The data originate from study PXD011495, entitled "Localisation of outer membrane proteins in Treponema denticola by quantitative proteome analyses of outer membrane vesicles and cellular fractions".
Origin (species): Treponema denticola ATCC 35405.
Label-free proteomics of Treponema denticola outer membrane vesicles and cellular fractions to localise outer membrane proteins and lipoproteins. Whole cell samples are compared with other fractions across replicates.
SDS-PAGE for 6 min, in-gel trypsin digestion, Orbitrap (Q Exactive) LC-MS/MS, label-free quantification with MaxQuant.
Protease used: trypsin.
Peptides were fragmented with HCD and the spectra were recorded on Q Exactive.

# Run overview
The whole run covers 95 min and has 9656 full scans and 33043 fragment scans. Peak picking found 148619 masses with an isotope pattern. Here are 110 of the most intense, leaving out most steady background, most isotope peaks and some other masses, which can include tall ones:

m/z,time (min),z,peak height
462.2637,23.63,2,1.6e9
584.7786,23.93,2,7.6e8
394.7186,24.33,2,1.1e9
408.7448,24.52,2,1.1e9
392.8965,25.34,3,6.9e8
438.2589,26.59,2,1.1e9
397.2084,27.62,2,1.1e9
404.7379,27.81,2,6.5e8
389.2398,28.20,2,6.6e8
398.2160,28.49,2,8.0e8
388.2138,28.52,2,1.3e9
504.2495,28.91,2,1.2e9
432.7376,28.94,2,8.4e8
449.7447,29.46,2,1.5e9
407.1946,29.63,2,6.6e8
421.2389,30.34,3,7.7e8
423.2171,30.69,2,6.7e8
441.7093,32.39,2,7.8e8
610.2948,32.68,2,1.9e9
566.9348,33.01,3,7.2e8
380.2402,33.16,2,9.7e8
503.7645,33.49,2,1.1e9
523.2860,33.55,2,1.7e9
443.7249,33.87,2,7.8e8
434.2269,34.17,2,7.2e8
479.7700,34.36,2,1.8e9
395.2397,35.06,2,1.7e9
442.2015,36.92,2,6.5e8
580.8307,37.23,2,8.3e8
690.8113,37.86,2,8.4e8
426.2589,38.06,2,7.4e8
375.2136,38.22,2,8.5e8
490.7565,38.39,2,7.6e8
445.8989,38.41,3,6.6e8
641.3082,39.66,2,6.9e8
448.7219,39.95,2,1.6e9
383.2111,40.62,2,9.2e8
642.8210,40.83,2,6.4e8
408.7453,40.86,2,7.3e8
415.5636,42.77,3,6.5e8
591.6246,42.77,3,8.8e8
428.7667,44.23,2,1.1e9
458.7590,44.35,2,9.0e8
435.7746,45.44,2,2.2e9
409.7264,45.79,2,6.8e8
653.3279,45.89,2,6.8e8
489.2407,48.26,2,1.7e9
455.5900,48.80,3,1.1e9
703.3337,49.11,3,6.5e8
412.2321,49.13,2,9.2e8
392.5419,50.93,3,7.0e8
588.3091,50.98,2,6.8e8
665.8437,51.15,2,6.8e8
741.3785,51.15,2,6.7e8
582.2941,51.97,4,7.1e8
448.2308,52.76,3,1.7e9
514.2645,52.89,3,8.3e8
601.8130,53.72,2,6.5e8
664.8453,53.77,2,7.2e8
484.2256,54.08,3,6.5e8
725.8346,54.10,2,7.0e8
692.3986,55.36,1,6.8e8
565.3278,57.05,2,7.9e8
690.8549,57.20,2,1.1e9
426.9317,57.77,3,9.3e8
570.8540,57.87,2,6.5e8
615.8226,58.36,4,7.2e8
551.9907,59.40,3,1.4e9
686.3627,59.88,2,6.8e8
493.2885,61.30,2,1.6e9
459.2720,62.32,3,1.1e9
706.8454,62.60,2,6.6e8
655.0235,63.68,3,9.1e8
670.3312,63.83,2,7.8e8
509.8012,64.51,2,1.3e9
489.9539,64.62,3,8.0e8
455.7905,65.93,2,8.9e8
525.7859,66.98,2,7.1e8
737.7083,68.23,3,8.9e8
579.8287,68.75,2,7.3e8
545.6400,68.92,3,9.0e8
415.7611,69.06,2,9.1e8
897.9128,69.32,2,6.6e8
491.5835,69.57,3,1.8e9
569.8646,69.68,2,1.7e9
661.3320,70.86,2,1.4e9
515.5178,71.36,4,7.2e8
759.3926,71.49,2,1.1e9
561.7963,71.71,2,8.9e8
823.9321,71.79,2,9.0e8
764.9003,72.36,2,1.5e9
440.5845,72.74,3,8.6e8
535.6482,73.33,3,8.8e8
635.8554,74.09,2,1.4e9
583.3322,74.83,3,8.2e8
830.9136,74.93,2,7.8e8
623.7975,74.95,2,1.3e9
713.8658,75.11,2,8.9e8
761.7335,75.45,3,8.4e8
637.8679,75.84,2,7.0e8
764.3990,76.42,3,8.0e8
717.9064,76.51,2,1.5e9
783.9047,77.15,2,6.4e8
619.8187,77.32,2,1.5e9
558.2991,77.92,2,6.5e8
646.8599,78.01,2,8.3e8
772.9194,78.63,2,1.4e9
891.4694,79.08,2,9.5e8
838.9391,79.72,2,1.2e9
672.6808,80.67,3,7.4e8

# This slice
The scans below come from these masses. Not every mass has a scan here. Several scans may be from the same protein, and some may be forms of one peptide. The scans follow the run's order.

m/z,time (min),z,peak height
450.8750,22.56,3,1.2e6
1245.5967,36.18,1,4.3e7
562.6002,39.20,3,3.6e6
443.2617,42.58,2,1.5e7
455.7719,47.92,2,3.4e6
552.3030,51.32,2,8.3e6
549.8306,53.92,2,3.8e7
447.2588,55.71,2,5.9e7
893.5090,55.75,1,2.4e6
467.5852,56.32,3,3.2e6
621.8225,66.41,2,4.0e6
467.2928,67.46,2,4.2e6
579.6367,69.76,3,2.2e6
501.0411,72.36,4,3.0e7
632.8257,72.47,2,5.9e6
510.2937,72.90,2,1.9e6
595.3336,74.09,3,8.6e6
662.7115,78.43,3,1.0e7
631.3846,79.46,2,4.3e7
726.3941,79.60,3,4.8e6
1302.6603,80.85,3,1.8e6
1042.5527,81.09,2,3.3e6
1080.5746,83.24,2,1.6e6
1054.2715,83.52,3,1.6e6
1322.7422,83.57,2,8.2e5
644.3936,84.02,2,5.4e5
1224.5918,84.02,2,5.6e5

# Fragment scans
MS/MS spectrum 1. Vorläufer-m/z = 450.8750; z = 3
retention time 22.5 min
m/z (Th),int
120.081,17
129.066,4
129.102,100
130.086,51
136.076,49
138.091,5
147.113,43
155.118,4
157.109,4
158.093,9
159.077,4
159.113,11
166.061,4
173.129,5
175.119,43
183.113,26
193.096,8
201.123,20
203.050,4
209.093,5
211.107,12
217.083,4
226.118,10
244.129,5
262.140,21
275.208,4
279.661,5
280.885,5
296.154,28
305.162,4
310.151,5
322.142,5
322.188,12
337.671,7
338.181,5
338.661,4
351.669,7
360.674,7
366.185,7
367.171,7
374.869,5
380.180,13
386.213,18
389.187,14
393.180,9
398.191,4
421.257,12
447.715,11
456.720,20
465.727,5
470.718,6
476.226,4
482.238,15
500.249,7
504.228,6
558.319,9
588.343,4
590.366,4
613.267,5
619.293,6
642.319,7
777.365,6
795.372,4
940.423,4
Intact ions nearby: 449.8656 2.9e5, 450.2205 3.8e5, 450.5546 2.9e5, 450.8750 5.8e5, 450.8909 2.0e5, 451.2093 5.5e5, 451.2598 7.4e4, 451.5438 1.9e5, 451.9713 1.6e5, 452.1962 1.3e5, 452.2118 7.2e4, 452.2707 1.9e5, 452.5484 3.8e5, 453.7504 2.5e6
Plausible peptides:
1. EVDRHTGYMDK 99%
From: Thioredoxin (trx, Q73R53)
Peak labels:
ion	m/z
y1-H2O	129.102
y1-NH3	130.086
immonium Y	136.076
y1	147.113
y2	262.140
a2	201.123
b4-H2O	482.238
b7-H2O²⁺	389.187
b2-H2O	211.107
y3	393.180
b6-H2O²⁺	360.674
b4	500.249
b7-H2O	777.365
b5-H2O	619.293
b8-H2O²⁺	470.718
b5-H2O²⁺	310.151
y2-H2O	244.129
y5	613.267
int TGY	322.142
b7²⁺	398.191
b7	795.372
b8-H2O	940.423

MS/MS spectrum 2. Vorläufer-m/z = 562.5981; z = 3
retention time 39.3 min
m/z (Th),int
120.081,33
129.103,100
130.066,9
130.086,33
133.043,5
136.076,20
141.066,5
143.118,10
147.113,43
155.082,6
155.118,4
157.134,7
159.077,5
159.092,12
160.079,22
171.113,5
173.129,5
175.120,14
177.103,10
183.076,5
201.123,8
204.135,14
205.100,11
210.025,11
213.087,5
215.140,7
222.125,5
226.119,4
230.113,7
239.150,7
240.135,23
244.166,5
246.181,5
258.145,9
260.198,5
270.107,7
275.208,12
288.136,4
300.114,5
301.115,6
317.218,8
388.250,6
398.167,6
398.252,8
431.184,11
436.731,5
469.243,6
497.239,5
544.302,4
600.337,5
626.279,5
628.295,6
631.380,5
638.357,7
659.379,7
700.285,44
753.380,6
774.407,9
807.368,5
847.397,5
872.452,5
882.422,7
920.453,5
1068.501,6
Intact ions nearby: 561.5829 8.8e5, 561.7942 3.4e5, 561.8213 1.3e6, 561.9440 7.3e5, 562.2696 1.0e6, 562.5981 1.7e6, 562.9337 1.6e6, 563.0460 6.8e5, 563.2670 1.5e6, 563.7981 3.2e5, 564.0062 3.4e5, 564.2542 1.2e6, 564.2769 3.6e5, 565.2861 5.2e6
Plausible peptides:
1. MTQKEWEDSFEKK 99%
From: Uncharacterized protein (TDE_0503, Q73QE0)
Peak labels:
ion	m/z
y1-H2O	129.103
y1	147.113
y1-NH3	130.086
immonium F	120.081
y2	275.208
immonium W	159.092
a2	205.100
y5	638.357
y7	882.422
y8	1068.501
y6	753.380

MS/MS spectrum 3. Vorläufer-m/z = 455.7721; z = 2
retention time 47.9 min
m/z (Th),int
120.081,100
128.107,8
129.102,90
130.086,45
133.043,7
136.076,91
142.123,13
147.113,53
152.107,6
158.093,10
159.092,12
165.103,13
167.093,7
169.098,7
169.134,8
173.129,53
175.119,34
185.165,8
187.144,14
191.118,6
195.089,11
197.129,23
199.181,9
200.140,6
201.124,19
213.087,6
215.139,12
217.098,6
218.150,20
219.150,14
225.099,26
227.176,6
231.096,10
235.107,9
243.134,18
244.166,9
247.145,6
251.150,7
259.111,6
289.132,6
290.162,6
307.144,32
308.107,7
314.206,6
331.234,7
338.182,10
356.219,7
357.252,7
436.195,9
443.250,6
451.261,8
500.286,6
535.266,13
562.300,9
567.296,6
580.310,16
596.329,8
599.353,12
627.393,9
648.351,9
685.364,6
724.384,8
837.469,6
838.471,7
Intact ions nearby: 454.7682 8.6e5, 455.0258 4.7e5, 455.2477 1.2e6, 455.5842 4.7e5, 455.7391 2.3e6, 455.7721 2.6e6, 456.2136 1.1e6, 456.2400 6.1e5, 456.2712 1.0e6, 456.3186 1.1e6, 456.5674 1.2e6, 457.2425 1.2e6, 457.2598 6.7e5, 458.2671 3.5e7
Plausible peptides:
1. HSILELAK 99%
From: Histidine kinase-related ATPase, putative (TDE_0817, Q73PI2)
Peak labels:
ion	m/z
y1-H2O	129.102
y1	147.113
y1-NH3	130.086
b2	225.099
y2	218.150
y2-NH3	201.124
b5	580.310
b3	338.182
b5-H2O	562.300
int ILE	356.219
y3	331.234
y2-H2O	200.140
y4-NH3	443.250
y3-NH3	314.206

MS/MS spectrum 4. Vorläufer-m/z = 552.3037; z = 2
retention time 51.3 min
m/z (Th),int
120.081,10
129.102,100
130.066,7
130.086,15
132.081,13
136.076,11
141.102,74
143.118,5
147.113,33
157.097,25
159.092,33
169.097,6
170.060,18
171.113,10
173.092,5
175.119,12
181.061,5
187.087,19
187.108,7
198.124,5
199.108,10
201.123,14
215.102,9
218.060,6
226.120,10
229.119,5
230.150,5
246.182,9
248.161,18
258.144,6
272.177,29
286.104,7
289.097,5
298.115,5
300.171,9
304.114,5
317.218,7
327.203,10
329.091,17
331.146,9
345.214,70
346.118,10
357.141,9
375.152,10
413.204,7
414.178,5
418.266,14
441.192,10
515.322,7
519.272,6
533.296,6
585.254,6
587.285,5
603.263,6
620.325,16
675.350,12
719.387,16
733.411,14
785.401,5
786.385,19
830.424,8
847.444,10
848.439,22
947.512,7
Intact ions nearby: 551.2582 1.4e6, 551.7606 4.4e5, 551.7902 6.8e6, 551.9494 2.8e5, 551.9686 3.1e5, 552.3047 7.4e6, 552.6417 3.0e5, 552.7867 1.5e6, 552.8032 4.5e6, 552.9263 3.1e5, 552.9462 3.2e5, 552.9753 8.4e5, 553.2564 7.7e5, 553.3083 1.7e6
Plausible peptides:
1. GVVDLSDTAVK 99%
From: Hemolysin C (tlyC, Q73NB2)
Peak labels:
ion	m/z
a2	129.102
y1	147.113
b2	157.097
y8	848.439
y6	620.325
y1-NH3	130.086
y4	418.266
y7	733.411
int SDTA	375.152
y2	246.182
y8-H2O	830.424
int SDT-H2O	286.104
y3	317.218
y9	947.512
y5	533.296
y5-H2O²⁺	258.144
int SDT	304.114

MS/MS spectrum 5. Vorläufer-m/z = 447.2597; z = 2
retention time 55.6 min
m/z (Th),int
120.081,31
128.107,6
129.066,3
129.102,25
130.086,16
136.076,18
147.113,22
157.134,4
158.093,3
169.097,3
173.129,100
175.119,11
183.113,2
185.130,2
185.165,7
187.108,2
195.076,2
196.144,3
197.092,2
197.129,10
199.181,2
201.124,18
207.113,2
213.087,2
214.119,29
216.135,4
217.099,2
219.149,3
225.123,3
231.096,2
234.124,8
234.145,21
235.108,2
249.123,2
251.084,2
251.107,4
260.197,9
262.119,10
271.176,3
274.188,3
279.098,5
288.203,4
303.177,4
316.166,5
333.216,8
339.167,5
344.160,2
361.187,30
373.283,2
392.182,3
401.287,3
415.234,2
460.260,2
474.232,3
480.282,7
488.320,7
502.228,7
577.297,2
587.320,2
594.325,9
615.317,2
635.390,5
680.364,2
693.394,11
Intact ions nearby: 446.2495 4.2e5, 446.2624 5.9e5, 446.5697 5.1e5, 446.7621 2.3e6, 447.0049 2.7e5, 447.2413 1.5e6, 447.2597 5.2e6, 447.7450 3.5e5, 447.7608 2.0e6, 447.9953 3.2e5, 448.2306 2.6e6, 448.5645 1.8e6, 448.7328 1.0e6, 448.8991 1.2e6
Plausible peptides:
1. SLVNFVSK 99%
From: Thioredoxin (trx, Q73R53)
Peak labels:
ion	m/z
a2	173.129
immonium F	120.081
int VNF	361.187
int VN	214.119
y1-H2O	129.102
y1	147.113
y2	234.145
b2	201.124
y1-NH3	130.086
y6	693.394
int NF	262.119
y5	594.325
int NF-CO	234.124
y3	333.216
y4	480.282
y2-H2O	216.135
int VS-H2O	169.097
y5-NH3	577.297
int VS	187.108
b2-H2O	183.113

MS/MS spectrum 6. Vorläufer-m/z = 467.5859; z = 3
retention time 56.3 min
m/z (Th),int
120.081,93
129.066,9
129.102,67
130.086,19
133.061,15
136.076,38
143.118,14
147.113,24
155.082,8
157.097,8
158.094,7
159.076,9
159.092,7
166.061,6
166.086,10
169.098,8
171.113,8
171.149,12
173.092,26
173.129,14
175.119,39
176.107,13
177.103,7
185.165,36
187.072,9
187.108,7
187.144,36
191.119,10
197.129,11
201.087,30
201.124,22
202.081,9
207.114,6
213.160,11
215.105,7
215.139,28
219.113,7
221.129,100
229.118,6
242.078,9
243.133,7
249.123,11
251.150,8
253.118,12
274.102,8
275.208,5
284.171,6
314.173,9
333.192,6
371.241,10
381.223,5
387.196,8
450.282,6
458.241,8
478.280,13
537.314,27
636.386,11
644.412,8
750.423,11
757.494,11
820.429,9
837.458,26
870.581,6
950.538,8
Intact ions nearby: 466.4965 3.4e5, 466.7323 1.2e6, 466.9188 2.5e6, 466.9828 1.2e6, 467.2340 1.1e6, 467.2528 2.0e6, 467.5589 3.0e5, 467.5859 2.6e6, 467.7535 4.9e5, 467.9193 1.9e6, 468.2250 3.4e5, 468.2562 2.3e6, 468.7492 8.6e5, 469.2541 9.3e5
Plausible peptides:
1. TFAELSNVSFKR as its M+2 isotope 99%
From: ATPase, AAA family (TDE_0319, Q73QX4)
Peak labels:
ion	m/z
a2	221.129
immonium F	120.081
y1	175.119
y4	537.314
y7	837.458
b2	249.123
y5	636.386
y6	750.423
int AEL	314.173
y7-NH3	820.429
y8	950.538
y1-NH3	158.094
y3	450.282

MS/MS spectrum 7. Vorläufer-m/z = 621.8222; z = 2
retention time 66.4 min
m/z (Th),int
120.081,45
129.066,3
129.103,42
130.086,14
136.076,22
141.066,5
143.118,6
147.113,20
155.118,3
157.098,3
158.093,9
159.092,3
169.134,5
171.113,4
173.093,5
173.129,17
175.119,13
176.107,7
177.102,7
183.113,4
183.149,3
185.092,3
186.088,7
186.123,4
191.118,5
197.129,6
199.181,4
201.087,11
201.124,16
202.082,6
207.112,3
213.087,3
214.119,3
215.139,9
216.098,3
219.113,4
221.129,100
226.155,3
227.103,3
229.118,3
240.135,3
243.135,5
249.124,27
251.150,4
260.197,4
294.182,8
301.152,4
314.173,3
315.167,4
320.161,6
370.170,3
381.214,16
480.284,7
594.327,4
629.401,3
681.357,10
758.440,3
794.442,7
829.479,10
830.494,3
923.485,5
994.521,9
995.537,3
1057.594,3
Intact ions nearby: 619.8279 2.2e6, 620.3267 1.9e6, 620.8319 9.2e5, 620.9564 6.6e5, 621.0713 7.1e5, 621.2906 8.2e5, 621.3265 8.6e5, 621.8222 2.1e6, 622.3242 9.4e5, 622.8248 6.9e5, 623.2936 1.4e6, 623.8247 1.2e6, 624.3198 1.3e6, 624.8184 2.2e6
Plausible peptides:
1. TFAELSNVSFK 99%
From: ATPase, AAA family (TDE_0319, Q73QX4)
Peak labels:
ion	m/z
a2	221.129
immonium F	120.081
y1-H2O	129.103
b2	249.124
y1	147.113
int LS-CO	173.129
y3	381.214
int LS	201.124
y1-NH3	130.086
int AE	201.087
y6	681.357
int EL-CO	215.139
y9	994.521
y2	294.182
y7	794.442
y4	480.284
b3	320.161
int SN	202.082
int AE-CO	173.093
int EL	243.135
int FA-CO	191.118
y8	923.485
int LSN	315.167
int FA	219.113
int SNV	301.152
y5	594.327
int LS-H2O	183.113
int NV-CO	186.123
int AEL	314.173
int NV	214.119

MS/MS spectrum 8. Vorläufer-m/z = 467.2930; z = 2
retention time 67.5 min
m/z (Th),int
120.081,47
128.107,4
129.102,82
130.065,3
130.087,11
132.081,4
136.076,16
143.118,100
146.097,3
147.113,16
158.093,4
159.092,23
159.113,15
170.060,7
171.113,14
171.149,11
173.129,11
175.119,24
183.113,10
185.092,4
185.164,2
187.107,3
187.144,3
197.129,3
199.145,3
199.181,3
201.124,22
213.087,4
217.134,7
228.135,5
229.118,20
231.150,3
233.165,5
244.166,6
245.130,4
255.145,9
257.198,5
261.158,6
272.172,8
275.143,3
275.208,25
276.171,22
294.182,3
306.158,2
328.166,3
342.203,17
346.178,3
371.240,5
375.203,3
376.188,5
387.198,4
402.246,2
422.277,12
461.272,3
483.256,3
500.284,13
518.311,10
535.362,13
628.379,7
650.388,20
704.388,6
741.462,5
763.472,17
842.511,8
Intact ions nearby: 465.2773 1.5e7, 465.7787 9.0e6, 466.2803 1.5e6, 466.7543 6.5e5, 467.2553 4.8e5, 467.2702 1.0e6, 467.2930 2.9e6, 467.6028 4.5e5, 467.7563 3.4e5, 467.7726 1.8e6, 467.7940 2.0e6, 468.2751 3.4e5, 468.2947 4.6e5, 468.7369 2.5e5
Plausible peptides:
1. GIIDLFKK 99%
From: Hemolysin C (tlyC, Q73NB2)
Peak labels:
ion	m/z
a2	143.118
y1-H2O	129.102
immonium F	120.081
y2	275.208
y5	650.388
int IID	342.203
y6	763.472
y1	147.113
b2	171.113
y4	535.362
y3	422.277
y1-NH3	130.087
y2-H2O	257.198
int DLF	376.188

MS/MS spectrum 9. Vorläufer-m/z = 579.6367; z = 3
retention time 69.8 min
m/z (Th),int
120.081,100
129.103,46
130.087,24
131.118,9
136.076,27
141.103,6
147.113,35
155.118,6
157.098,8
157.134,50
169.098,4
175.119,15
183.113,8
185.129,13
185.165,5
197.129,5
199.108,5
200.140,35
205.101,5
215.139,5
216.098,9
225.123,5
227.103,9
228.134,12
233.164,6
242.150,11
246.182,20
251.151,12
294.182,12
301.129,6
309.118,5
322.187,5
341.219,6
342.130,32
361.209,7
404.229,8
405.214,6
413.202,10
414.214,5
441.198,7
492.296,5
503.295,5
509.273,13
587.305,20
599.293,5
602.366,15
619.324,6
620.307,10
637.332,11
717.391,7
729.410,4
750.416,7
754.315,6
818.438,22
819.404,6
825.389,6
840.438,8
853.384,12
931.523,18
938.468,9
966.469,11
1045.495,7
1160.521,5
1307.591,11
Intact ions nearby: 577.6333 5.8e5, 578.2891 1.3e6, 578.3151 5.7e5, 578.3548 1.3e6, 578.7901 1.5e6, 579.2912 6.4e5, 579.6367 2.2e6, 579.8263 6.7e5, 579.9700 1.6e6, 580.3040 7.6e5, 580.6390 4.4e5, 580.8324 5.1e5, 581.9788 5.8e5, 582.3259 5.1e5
Plausible peptides:
1. ALFN[+0.9840]GRDYVIPEDVK 50%
2. ALFNGRDYVIPEDVK as its M+1 isotope 10%
Deamidation and a 13C precursor both add about 1 Da.
From: ATPase, AAA family (TDE_0319, Q73QX4), if the peptide is right
Peak labels, assuming the first:
ion	m/z
immonium F	120.081
a2	157.134
y1-H2O	129.103
y1	147.113
int PED	342.130
immonium Y	136.076
y1-NH3	130.087
y2	246.182
y5	587.305
b2	185.129
y11-NH3²⁺	637.332
y3	361.209
int PEDV	441.198

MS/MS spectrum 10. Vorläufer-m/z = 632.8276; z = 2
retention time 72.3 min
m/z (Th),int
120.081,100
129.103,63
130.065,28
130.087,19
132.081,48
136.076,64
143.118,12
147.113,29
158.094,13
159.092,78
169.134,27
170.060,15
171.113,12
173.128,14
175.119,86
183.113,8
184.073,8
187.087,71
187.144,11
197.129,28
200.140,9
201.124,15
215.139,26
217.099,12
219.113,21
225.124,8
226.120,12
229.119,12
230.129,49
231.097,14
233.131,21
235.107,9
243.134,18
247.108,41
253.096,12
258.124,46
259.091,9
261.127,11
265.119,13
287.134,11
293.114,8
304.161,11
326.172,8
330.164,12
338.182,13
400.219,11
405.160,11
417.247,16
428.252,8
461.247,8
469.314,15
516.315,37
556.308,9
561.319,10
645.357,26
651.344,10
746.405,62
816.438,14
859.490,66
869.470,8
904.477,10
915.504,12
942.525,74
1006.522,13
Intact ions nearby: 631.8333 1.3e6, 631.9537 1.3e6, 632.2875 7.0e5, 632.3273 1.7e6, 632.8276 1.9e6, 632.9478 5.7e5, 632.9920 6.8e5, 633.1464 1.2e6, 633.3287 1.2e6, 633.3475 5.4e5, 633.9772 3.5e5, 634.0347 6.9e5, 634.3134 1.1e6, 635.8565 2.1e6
Plausible peptides:
1. AWM[+15.9949]LTEVIER as its M+1 isotope 90%
Peak labels:
ion	m/z
y1	175.119
immonium W	159.092
y8-CH4SO	942.525
y7	859.490
y6	746.405
a2	230.129
b2	258.124
y4	516.315
y5	645.357
y3	417.247
y8	1006.522
y1-NH3	158.094
int TEV	330.164
y3-NH3	400.219
b3	405.160
y2	304.161
y2-NH3	287.134

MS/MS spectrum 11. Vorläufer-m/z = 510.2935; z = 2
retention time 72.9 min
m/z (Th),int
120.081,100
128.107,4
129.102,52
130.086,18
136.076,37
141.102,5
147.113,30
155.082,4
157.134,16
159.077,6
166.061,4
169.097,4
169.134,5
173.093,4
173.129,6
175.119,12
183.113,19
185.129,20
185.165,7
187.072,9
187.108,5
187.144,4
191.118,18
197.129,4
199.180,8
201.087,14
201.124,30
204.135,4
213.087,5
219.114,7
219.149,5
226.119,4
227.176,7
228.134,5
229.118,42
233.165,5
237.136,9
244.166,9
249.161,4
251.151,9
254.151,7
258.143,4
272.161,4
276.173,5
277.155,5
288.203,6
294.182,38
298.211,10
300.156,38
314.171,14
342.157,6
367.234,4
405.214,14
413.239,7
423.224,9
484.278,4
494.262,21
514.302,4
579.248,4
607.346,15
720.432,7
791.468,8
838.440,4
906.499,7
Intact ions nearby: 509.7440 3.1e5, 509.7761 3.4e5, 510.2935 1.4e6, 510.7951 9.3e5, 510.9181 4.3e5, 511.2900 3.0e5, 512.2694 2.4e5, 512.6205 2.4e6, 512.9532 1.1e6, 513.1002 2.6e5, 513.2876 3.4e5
Plausible peptides:
1. IDALLAEFK 99%
From: Hemolysin C (tlyC, Q73NB2)
Peak labels:
ion	m/z
immonium F	120.081
y1-H2O	129.102
b2	229.118
y2	294.182
b3	300.156
y1	147.113
a2	201.124
y4	494.262
int AL	185.129
y1-NH3	130.086
int AL-CO	157.134
y5	607.346
int AE	201.087
y3-H2O	405.214
int LAE	314.171
int ALL	298.211
int DA	187.072
y3	423.224
y7	791.468
int LL-CO	199.180
y8	906.499
int LL	227.176
b4	413.239
y6	720.432
int DA-CO	159.077
y2-H2O	276.173
y2-NH3	277.155
a3	272.161
int AE-CO	173.093

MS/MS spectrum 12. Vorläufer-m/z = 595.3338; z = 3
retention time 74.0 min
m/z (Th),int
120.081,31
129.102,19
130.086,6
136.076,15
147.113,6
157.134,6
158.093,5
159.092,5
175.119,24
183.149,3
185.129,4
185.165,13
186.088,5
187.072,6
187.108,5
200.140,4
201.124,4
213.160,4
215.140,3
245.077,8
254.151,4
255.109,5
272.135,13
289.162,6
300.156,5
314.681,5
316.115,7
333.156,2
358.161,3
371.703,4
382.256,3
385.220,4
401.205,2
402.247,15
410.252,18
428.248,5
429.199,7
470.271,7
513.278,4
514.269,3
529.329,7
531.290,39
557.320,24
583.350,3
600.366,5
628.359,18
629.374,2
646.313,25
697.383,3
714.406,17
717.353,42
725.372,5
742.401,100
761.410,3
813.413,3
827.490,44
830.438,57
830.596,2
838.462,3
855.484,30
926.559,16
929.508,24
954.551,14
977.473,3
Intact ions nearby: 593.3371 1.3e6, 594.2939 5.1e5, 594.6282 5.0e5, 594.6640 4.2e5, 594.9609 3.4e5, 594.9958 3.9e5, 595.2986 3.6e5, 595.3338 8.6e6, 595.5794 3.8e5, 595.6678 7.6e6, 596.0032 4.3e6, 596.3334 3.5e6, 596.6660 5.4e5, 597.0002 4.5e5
Plausible peptides:
1. RGPVFANIVLADEINR 99%
From: ATPase, AAA family (TDE_0319, Q73QX4)
Peak labels:
ion	m/z
b7	742.401
y7	830.438
a8	827.490
y6	717.353
y4	531.290
immonium F	120.081
b8	855.484
y5	646.313
b5	557.320
y8	929.508
y1	175.119
b6	628.359
b4	410.252
a7	714.406
a9	926.559
y3	402.247
b9	954.551
int IV-CO	185.165
y2-NH3	272.135
int DE	245.077
int LADE	429.199
int ADE	316.115
a5	529.329
int AD	187.072
int LA-CO	157.134
y2	289.162
b6²⁺	314.681
int AN	186.088
a6	600.366
b7-NH3	725.372
y1-NH3	158.093
b8²⁺	428.248
int LAD	300.156
int IV	213.160
int LA	185.129
int GPV	254.151
y3-NH3	385.220
b7²⁺	371.703
y4-H2O	513.278
y7-NH3	813.413
int DEI	358.161
a4	382.256
b8-NH3	838.462
int FAN	333.156

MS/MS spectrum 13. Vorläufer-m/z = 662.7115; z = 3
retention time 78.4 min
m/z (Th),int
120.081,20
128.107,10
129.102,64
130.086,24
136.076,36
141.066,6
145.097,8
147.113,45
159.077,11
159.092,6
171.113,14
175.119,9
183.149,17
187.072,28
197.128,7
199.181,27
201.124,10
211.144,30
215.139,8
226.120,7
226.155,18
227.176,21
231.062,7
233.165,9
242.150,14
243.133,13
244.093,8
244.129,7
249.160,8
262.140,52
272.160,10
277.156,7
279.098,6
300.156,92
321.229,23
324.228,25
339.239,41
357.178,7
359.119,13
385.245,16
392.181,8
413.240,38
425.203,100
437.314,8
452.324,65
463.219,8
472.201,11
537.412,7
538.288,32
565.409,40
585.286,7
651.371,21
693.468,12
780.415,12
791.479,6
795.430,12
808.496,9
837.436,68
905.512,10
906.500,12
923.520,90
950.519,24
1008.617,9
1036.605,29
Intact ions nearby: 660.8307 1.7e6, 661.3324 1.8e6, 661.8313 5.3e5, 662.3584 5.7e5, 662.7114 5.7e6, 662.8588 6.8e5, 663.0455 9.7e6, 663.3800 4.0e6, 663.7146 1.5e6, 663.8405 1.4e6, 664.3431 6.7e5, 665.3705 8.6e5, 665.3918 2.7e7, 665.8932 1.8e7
Plausible peptides:
1. KPIILQDDILGELIYDK 99%
From: Uncharacterized protein (TDE_0503, Q73QE0)
Peak labels:
ion	m/z
y3	425.203
int LGE	300.156
b8	923.520
y7	837.436
b4	452.324
y1-H2O	129.102
y2	262.140
y1	147.113
b3	339.239
b5	565.409
int ILGE	413.240
immonium Y	136.076
y4	538.288
int PI	211.144
b9	1036.605
int GE	187.072
int II-CO	199.181
int PII	324.228
y1-NH3	130.086
y8	950.519
b3-H2O	321.229
y5	651.371
int II	227.176
b2	226.155
int PI-CO	183.149
int LQ	242.150
int LG	171.113
int QDD	359.119
int EL	243.133
b6	693.468
b8-NH3	906.500
y6	780.415
int LQDD	472.201
int GE-CO	159.077
b8-H2O	905.512
b7	808.496
a9	1008.617
int EL-CO	215.139
int QD	244.093
int PIIL	437.314
int IY-CO	249.160
int IYD	392.181
int DD	231.062
int LQD	357.178
a5	537.412
y2-H2O	244.129
int IY	277.156
int YD	279.098

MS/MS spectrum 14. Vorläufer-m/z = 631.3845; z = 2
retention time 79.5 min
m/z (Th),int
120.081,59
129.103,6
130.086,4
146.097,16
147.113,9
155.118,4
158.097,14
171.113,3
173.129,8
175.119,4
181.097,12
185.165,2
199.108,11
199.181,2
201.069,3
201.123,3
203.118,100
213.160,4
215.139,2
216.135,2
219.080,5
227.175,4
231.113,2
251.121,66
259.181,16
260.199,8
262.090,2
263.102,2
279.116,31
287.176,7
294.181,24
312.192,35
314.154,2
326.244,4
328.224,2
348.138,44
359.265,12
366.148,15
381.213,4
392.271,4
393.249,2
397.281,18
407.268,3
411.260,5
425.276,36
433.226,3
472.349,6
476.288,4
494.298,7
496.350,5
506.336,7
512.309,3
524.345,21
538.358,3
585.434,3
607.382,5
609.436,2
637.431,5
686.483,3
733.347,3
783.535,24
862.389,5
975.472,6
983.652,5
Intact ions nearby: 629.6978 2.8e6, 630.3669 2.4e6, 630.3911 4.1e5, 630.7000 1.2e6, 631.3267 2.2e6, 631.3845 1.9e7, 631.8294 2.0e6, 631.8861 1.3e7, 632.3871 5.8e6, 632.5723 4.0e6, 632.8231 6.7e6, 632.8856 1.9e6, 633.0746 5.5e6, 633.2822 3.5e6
Plausible peptides:
1. FMSIPTLIVLK 99%
From: Thioredoxin (trx, Q73R53)
Peak labels:
ion	m/z
a2	251.121
immonium F	120.081
b3-H2O	348.138
int IPTL	425.276
int IPT	312.192
b2	279.116
y7	783.535
int IPT-H2O	294.181
int PTLIV	524.345
b3	366.148
y3	359.265
y1	147.113
y2	260.199
y4	472.349
y1-H2O	129.103
int PTLIVL	637.431
y9	983.652
y1-NH3	130.086
int LIV	326.244
y7²⁺	392.271
y6	686.483
y5	585.434
int TLI	328.224

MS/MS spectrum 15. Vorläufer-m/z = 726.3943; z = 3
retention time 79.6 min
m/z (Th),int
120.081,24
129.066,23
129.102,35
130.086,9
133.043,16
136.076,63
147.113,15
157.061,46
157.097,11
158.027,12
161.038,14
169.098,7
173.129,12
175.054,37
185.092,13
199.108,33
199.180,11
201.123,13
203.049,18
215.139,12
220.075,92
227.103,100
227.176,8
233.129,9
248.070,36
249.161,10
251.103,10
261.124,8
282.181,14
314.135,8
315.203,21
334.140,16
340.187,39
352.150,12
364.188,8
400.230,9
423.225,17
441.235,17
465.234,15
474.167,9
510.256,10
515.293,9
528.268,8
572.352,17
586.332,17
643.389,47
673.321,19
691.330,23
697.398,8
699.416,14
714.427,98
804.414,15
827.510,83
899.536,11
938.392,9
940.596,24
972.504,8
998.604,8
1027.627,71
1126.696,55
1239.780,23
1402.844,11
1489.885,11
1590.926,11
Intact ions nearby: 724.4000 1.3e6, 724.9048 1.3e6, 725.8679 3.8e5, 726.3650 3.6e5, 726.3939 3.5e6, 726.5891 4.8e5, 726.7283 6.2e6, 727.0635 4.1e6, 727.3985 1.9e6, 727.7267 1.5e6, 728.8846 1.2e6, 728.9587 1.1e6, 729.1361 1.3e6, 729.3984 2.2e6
Plausible peptides:
1. C[+57.0215]SPEITSYIVSIIAATRPAK 99%
From: ATPase, AAA family (TDE_0319, Q73QX4)
Peak labels:
ion	m/z
int PE	227.103
y7	714.427
a2	220.075
y8	827.510
y10	1027.627
immonium Y	136.076
y11	1126.696
y6	643.389
int PEI	340.187
b2	248.070
y1-H2O	129.102
int PE-CO	199.108
y9	940.596
y12	1239.780
int PEITSY	691.330
y3	315.203
y5	572.352
int PEIT	441.235
a1	133.043
int TSY-H2O	334.140
y1	147.113
int ITSY	465.234
int SP	185.092
y2-NH3	201.123
int TSY	352.150
int IT	215.139
y15	1590.926
int SP-CO	157.097
y14	1489.885
int II-CO	199.180
y13	1402.844
int SY	251.103
b8	938.392
y1-NH3	130.086
int AATR	400.230
b4	474.167
int PEITS	528.268
int SPE	314.135
int SYI	364.188
int II	227.176
y7-NH3	697.398
int PA	169.098

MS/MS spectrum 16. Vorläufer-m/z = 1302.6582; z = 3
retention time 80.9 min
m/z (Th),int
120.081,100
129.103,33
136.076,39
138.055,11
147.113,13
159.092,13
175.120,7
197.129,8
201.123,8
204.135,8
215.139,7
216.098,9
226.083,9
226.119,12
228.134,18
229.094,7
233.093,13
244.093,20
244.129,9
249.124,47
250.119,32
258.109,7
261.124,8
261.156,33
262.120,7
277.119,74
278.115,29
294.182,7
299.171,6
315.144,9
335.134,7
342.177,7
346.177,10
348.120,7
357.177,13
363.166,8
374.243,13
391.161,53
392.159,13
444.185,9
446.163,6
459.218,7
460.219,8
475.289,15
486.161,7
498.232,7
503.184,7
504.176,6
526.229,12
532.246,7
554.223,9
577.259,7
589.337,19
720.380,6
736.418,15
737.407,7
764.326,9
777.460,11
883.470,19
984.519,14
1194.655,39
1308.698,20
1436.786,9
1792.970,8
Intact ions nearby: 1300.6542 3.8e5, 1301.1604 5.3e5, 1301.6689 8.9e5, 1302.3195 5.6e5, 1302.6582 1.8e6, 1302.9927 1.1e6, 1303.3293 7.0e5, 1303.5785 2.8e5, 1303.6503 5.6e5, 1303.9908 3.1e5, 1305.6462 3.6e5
Plausible peptides: no reliable match

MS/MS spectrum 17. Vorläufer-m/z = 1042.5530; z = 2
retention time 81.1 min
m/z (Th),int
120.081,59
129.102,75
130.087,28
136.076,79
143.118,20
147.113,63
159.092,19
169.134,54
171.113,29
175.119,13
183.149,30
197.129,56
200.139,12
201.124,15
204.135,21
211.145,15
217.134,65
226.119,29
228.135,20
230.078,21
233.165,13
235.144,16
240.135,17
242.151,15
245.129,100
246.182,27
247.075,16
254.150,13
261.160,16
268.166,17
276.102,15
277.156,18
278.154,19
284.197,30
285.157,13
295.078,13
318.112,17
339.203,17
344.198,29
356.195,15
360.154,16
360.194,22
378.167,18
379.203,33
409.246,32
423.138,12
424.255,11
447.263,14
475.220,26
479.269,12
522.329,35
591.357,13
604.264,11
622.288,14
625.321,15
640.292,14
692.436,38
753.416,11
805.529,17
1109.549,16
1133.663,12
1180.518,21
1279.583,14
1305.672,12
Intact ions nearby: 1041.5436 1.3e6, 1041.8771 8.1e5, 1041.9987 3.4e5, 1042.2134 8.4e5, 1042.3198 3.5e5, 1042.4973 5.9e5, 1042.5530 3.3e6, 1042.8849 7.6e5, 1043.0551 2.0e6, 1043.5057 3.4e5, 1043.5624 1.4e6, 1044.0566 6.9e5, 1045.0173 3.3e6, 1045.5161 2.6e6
Plausible peptides:
1. FPVYDESIDNVIGILYVK 99%
From: Hemolysin C (tlyC, Q73NB2)
Peak labels:
ion	m/z
b2	245.129
immonium Y	136.076
y1-H2O	129.102
a2	217.134
y1	147.113
immonium F	120.081
y6	692.436
y4	522.329
y3	409.246
int IGI	284.197
b3	344.198
y1-NH3	130.087
y2	246.182
int PVYD	475.220
int PVY	360.194
b10	1180.518
int VYD	378.167
b11	1279.583
int GILY	447.263
b5	622.288
y10	1133.663
int PVYDE	604.264

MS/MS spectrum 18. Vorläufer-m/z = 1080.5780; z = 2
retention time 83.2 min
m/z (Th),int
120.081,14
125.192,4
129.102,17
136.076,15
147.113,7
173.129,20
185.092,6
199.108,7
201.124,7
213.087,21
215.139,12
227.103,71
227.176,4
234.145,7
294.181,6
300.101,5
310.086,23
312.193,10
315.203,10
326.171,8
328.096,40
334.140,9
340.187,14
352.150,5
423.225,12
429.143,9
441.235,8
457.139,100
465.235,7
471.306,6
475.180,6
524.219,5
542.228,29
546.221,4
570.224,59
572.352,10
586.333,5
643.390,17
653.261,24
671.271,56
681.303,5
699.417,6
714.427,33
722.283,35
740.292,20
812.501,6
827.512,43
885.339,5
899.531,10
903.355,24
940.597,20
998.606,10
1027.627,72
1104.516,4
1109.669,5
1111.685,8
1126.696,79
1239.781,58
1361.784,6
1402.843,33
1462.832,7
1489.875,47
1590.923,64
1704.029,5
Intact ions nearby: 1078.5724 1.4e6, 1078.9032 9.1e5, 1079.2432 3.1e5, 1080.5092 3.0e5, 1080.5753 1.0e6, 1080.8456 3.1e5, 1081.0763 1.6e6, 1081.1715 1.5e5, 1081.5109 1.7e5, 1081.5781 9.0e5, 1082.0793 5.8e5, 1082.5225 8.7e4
Against scan 15, the neutral mass is about 17.02 Da lighter. Recurring here: scan 15's y8, y9, y10, y11, y12, y13, y14 and y15. Moved by the same mass: scan 15's b4 to 457.139.
Plausible peptides:
1. C[+39.9949]SPEITSYIVSIIAATRPAK 70%
From: ATPase, AAA family (TDE_0319, Q73QX4), if the peptide is right
Peak labels:
ion	m/z
b4	457.139
y11	1126.696
y10	1027.627
int PE	227.103
y15	1590.923
b5	570.224
y12	1239.781
b6	671.271
y14	1489.875
y8	827.512
b3	328.096
y7	714.427
y13	1402.843
a5	542.228
b6-H2O	653.261
b8-H2O	903.355
b3-H2O	310.086
b7-H2O	740.292
y9	940.597
y6	643.390
y1-H2O	129.102
immonium Y	136.076
int PEI	340.187
int IT	215.139
y5	572.352
y3	315.203
int TSY-H2O	334.140
a4	429.143
int PEIT	441.235
y1	147.113
int PE-CO	199.108
y2-NH3	201.124
int ITSY	465.235
int SP	185.092
y4	471.306
a3	300.101
int TSY	352.150
y11-NH3	1109.669
int II	227.176

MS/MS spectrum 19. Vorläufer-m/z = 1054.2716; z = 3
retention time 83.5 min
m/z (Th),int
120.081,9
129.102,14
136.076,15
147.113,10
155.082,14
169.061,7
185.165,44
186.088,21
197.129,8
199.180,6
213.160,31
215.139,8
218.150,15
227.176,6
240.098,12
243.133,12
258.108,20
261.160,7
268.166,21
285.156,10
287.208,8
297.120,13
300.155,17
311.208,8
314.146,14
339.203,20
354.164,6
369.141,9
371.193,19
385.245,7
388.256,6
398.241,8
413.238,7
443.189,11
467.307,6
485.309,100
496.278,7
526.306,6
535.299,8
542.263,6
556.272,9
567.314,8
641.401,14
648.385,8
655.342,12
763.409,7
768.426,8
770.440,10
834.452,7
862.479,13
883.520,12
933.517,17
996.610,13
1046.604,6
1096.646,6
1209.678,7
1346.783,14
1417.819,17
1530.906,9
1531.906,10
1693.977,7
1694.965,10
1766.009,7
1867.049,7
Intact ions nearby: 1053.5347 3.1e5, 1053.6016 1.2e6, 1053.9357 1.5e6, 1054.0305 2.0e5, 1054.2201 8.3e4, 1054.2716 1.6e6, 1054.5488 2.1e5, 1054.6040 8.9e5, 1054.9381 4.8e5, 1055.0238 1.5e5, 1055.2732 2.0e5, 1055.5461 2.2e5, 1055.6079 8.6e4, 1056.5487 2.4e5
Plausible peptides:
1. IVGQQELIEGILTAYIAGGHVLLEGVPGLAK as its M+2 isotope 99%
From: ATPase, AAA family (TDE_0319, Q73QX4)
Peak labels:
ion	m/z
y5	485.309
a2	185.165
b2	213.160
int PGL	268.166
int GQ	186.088
int PGLA	339.203
int QE	258.108
int QEL	371.193
y15	1417.819
int IEG	300.155
y2	218.150
immonium Y	136.076
int GQQ	314.146
y7	641.401
int PG	155.082
y1-H2O	129.102
y14	1346.783
y10	996.610
y9	883.520
int EL	243.133
int QE-H2O	240.098
b6	655.342
int GQQE	443.189
y1	147.113
int VGQ	285.156
y8	770.440
y16 isotope	1531.906
y16	1530.906
b7	768.426
b4	398.241
int LT	215.139
int VP	197.129
int GILT	385.245
y17	1693.977
int LIEG	413.238
y4	388.256
y21²⁺	1046.604
int LI-CO	199.180
int LI	227.176

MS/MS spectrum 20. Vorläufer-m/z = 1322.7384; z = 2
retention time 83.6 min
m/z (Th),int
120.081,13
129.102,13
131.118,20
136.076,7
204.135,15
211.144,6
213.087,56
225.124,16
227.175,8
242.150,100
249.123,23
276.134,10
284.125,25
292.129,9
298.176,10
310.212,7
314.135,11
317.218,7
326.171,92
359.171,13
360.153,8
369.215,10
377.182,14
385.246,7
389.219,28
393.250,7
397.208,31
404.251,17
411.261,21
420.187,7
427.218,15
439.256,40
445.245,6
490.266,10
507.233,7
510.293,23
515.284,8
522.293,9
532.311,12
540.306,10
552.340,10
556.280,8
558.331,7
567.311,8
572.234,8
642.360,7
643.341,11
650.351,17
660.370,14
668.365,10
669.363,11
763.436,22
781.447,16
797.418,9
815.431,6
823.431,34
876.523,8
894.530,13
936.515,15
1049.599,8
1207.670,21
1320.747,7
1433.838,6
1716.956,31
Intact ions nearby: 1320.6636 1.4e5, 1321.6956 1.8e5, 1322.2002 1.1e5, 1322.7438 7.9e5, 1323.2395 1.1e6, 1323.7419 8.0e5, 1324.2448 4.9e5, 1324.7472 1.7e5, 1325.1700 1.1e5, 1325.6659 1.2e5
Plausible peptides:
1. IQFTPDLLPADLIGTLIYQQSIGK 99%
From: ATPase, AAA family (TDE_0319, Q73QX4)
Peak labels:
ion	m/z
b2	242.150
int PDL	326.171
int PDLL	439.256
y7	823.431
y16	1716.956
int LPAD	397.208
b3	389.219
int PAD	284.125
int PADLI	510.293
y11	1207.670
y4	404.251
b2-NH3	225.124
y8	936.515
y2	204.135
int TPDL	427.218
y6	660.370
int QFT	377.182
immonium F	120.081
int QFT-H2O	359.171
y1-H2O	129.102
y5	532.311
int TPD	314.135
y6-NH3	643.341
b4	490.266
b7-H2O	797.418
y9	1049.599
int PADLIG	567.311
y5-NH3	515.284
int LIGT	385.246
immonium Y	136.076
y12	1320.747
y6-H2O	642.360
int YQQ	420.187
y3	317.218
b7	815.431
y13	1433.838

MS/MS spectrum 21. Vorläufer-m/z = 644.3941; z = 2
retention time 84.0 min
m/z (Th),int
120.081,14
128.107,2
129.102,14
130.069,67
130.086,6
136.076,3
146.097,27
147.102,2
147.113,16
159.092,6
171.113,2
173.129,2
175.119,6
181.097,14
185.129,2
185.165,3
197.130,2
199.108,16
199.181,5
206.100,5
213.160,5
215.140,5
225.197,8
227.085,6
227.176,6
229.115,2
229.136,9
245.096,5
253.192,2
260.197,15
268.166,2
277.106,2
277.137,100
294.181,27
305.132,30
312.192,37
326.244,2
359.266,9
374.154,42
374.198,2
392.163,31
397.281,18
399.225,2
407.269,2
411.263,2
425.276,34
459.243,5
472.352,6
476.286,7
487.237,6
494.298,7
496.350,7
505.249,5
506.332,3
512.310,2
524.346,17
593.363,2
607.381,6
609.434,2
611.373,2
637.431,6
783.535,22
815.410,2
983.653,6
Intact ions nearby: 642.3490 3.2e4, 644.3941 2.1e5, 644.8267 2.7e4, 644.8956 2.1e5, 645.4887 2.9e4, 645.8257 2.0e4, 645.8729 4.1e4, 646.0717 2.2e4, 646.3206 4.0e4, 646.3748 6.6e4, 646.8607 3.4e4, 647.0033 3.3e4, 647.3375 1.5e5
Relative to scan 14, this peptide measures about 26.02 Da heavier. Shared peaks include scan 14's y1, y2, y3, y4, y7 and y9. Moved by the same mass: that scan's b2 to 305.132, b3 to 392.163.
Plausible peptides:
1. [+26.0157]-FMSIPTLIVLK 85%
From: Thioredoxin (trx, Q73R53)
Peak labels:
ion	m/z
a2	277.137
b3-H2O	374.154
int IPT	312.192
int IPTL	425.276
b3	392.163
b2	305.132
a1	146.097
int IPT-H2O	294.181
y7	783.535
int PTLIV	524.346
int PT	199.108
y1	147.113
y2	260.197
y1-H2O	129.102
int PT-H2O	181.097
immonium F	120.081
y3	359.266
y4	472.352
b4-H2O	487.237
y1-NH3	130.086
int PTLIVL	637.431
int LI	227.176
y9	983.653
b4	505.249
int LI-CO	199.181
int IV	213.160
int TL	215.140
int IV-CO	185.165
int LIV	326.244
int PT-CO	171.113
int SIPT	399.225
int TL-H2O	197.130

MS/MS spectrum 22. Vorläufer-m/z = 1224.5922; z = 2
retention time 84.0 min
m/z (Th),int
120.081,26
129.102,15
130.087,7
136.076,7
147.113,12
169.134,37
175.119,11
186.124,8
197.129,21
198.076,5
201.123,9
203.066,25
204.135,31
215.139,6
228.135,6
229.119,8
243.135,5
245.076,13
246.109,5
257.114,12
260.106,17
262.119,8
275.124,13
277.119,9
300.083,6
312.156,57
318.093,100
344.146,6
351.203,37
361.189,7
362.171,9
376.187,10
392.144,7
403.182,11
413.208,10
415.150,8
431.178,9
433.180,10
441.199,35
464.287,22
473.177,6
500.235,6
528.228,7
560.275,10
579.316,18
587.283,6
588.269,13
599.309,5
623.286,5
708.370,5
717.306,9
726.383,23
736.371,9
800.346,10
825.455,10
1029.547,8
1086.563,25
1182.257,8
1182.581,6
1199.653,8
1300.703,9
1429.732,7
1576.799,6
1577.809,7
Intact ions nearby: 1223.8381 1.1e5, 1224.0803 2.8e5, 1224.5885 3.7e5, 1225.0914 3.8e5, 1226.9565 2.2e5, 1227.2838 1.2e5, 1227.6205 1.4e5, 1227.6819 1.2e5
Plausible peptides:
1. SDDLPVDEFETLGGFVFDLFGK as its M+1 isotope 99%
From: Hemolysin C (tlyC, Q73NB2)
Peak labels:
ion	m/z
b3	318.093
int PVD	312.156
int PV-CO	169.134
y3	351.203
int DDLP	441.199
y2	204.135
immonium F	120.081
y10	1086.563
b2	203.066
y6	726.383
y4	464.287
int PV	197.129
y5	579.316
y1-H2O	129.102
int DE	245.076
int PVDEF	588.269
y1	147.113
a4	403.182
y7	825.455
int FDL	376.187
int PVDEFE	717.306
b4	431.178
int DL-CO	201.123
int EF	277.119
y12	1300.703
int VFD	362.171
y9	1029.547
int GGF	262.119
int DL	229.119
y11	1199.653
y2-H2O	186.124
int DEF	392.144
int GGFV	361.189
b5	528.228
y14 isotope	1577.809
y1-NH3	130.087
y13	1429.732
int TL	215.139
y14	1576.799
b3-H2O	300.083
int DDL	344.146
int LGG	228.135
a5	500.235
y6-H2O	708.370

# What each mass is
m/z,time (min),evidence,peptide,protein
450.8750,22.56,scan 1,EVDRHTGYMDK,trx
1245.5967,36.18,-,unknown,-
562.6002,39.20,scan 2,MTQKEWEDSFEKK,Uncharacterized protein (Q73QE0)
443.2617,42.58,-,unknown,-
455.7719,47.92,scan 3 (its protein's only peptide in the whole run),HSILELAK,"Histidine kinase-related ATPase, putative (Q73PI2) (rests on one peptide)"
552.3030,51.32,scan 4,GVVDLSDTAVK,tlyC
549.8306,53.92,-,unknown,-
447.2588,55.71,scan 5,SLVNFVSK,trx
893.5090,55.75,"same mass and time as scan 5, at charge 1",SLVNFVSK,trx
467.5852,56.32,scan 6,TFAELSNVSFKR as its M+2 isotope,"ATPase, AAA family (Q73QX4)"
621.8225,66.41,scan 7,TFAELSNVSFK,"ATPase, AAA family (Q73QX4)"
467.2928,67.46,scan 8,GIIDLFKK,tlyC
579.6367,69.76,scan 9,ALFN[+0.9840]GRDYVIPEDVK (uncertain),"ATPase, AAA family (Q73QX4), if the peptide is right"
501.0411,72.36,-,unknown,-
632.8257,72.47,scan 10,AWM[+15.9949]LTEVIER as its M+1 isotope,-
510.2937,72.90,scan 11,IDALLAEFK,tlyC
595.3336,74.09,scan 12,RGPVFANIVLADEINR,"ATPase, AAA family (Q73QX4)"
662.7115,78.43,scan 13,KPIILQDDILGELIYDK,Uncharacterized protein (Q73QE0)
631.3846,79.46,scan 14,FMSIPTLIVLK,trx
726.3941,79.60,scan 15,C[+57.0215]SPEITSYIVSIIAATRPAK,"ATPase, AAA family (Q73QX4)"
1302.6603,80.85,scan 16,unknown,-
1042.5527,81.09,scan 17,FPVYDESIDNVIGILYVK,tlyC
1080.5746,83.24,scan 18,C[+39.9949]SPEITSYIVSIIAATRPAK (uncertain),"ATPase, AAA family (Q73QX4), if the peptide is right"
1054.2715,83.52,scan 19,IVGQQELIEGILTAYIAGGHVLLEGVPGLAK as its M+2 isotope,"ATPase, AAA family (Q73QX4)"
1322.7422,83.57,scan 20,IQFTPDLLPADLIGTLIYQQSIGK,"ATPase, AAA family (Q73QX4)"
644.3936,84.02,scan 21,[+26.0157]-FMSIPTLIVLK,trx
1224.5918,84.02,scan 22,SDDLPVDEFETLGGFVFDLFGK as its M+1 isotope,tlyC

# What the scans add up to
- Scans 1, 5, 14 and 21: 3 peptides of Thioredoxin (trx, Q73R53). These scans cover residues 72-82, 86-96 and 98-105 of its 107 residues.
- Scans 2 and 13: 2 peptides of Uncharacterized protein (TDE_0503, Q73QE0). These scans cover residues 13-25 and 137-153 of its 283 residues.
- Scans 4, 8, 11, 17 and 22: 5 peptides of Hemolysin C (tlyC, Q73NB2). These scans cover residues 2-9, 31-41, 74-91, 121-129 and 198-219 of its 258 residues.
- Scans 6, 7, 12, 15, 19 and 20: 6 peptides of ATPase, AAA family (TDE_0319, Q73QX4). These scans cover residues 21-51, 57-92, 97-112 and 228-247 of its 335 residues. Scans 9 and 18 may belong here too.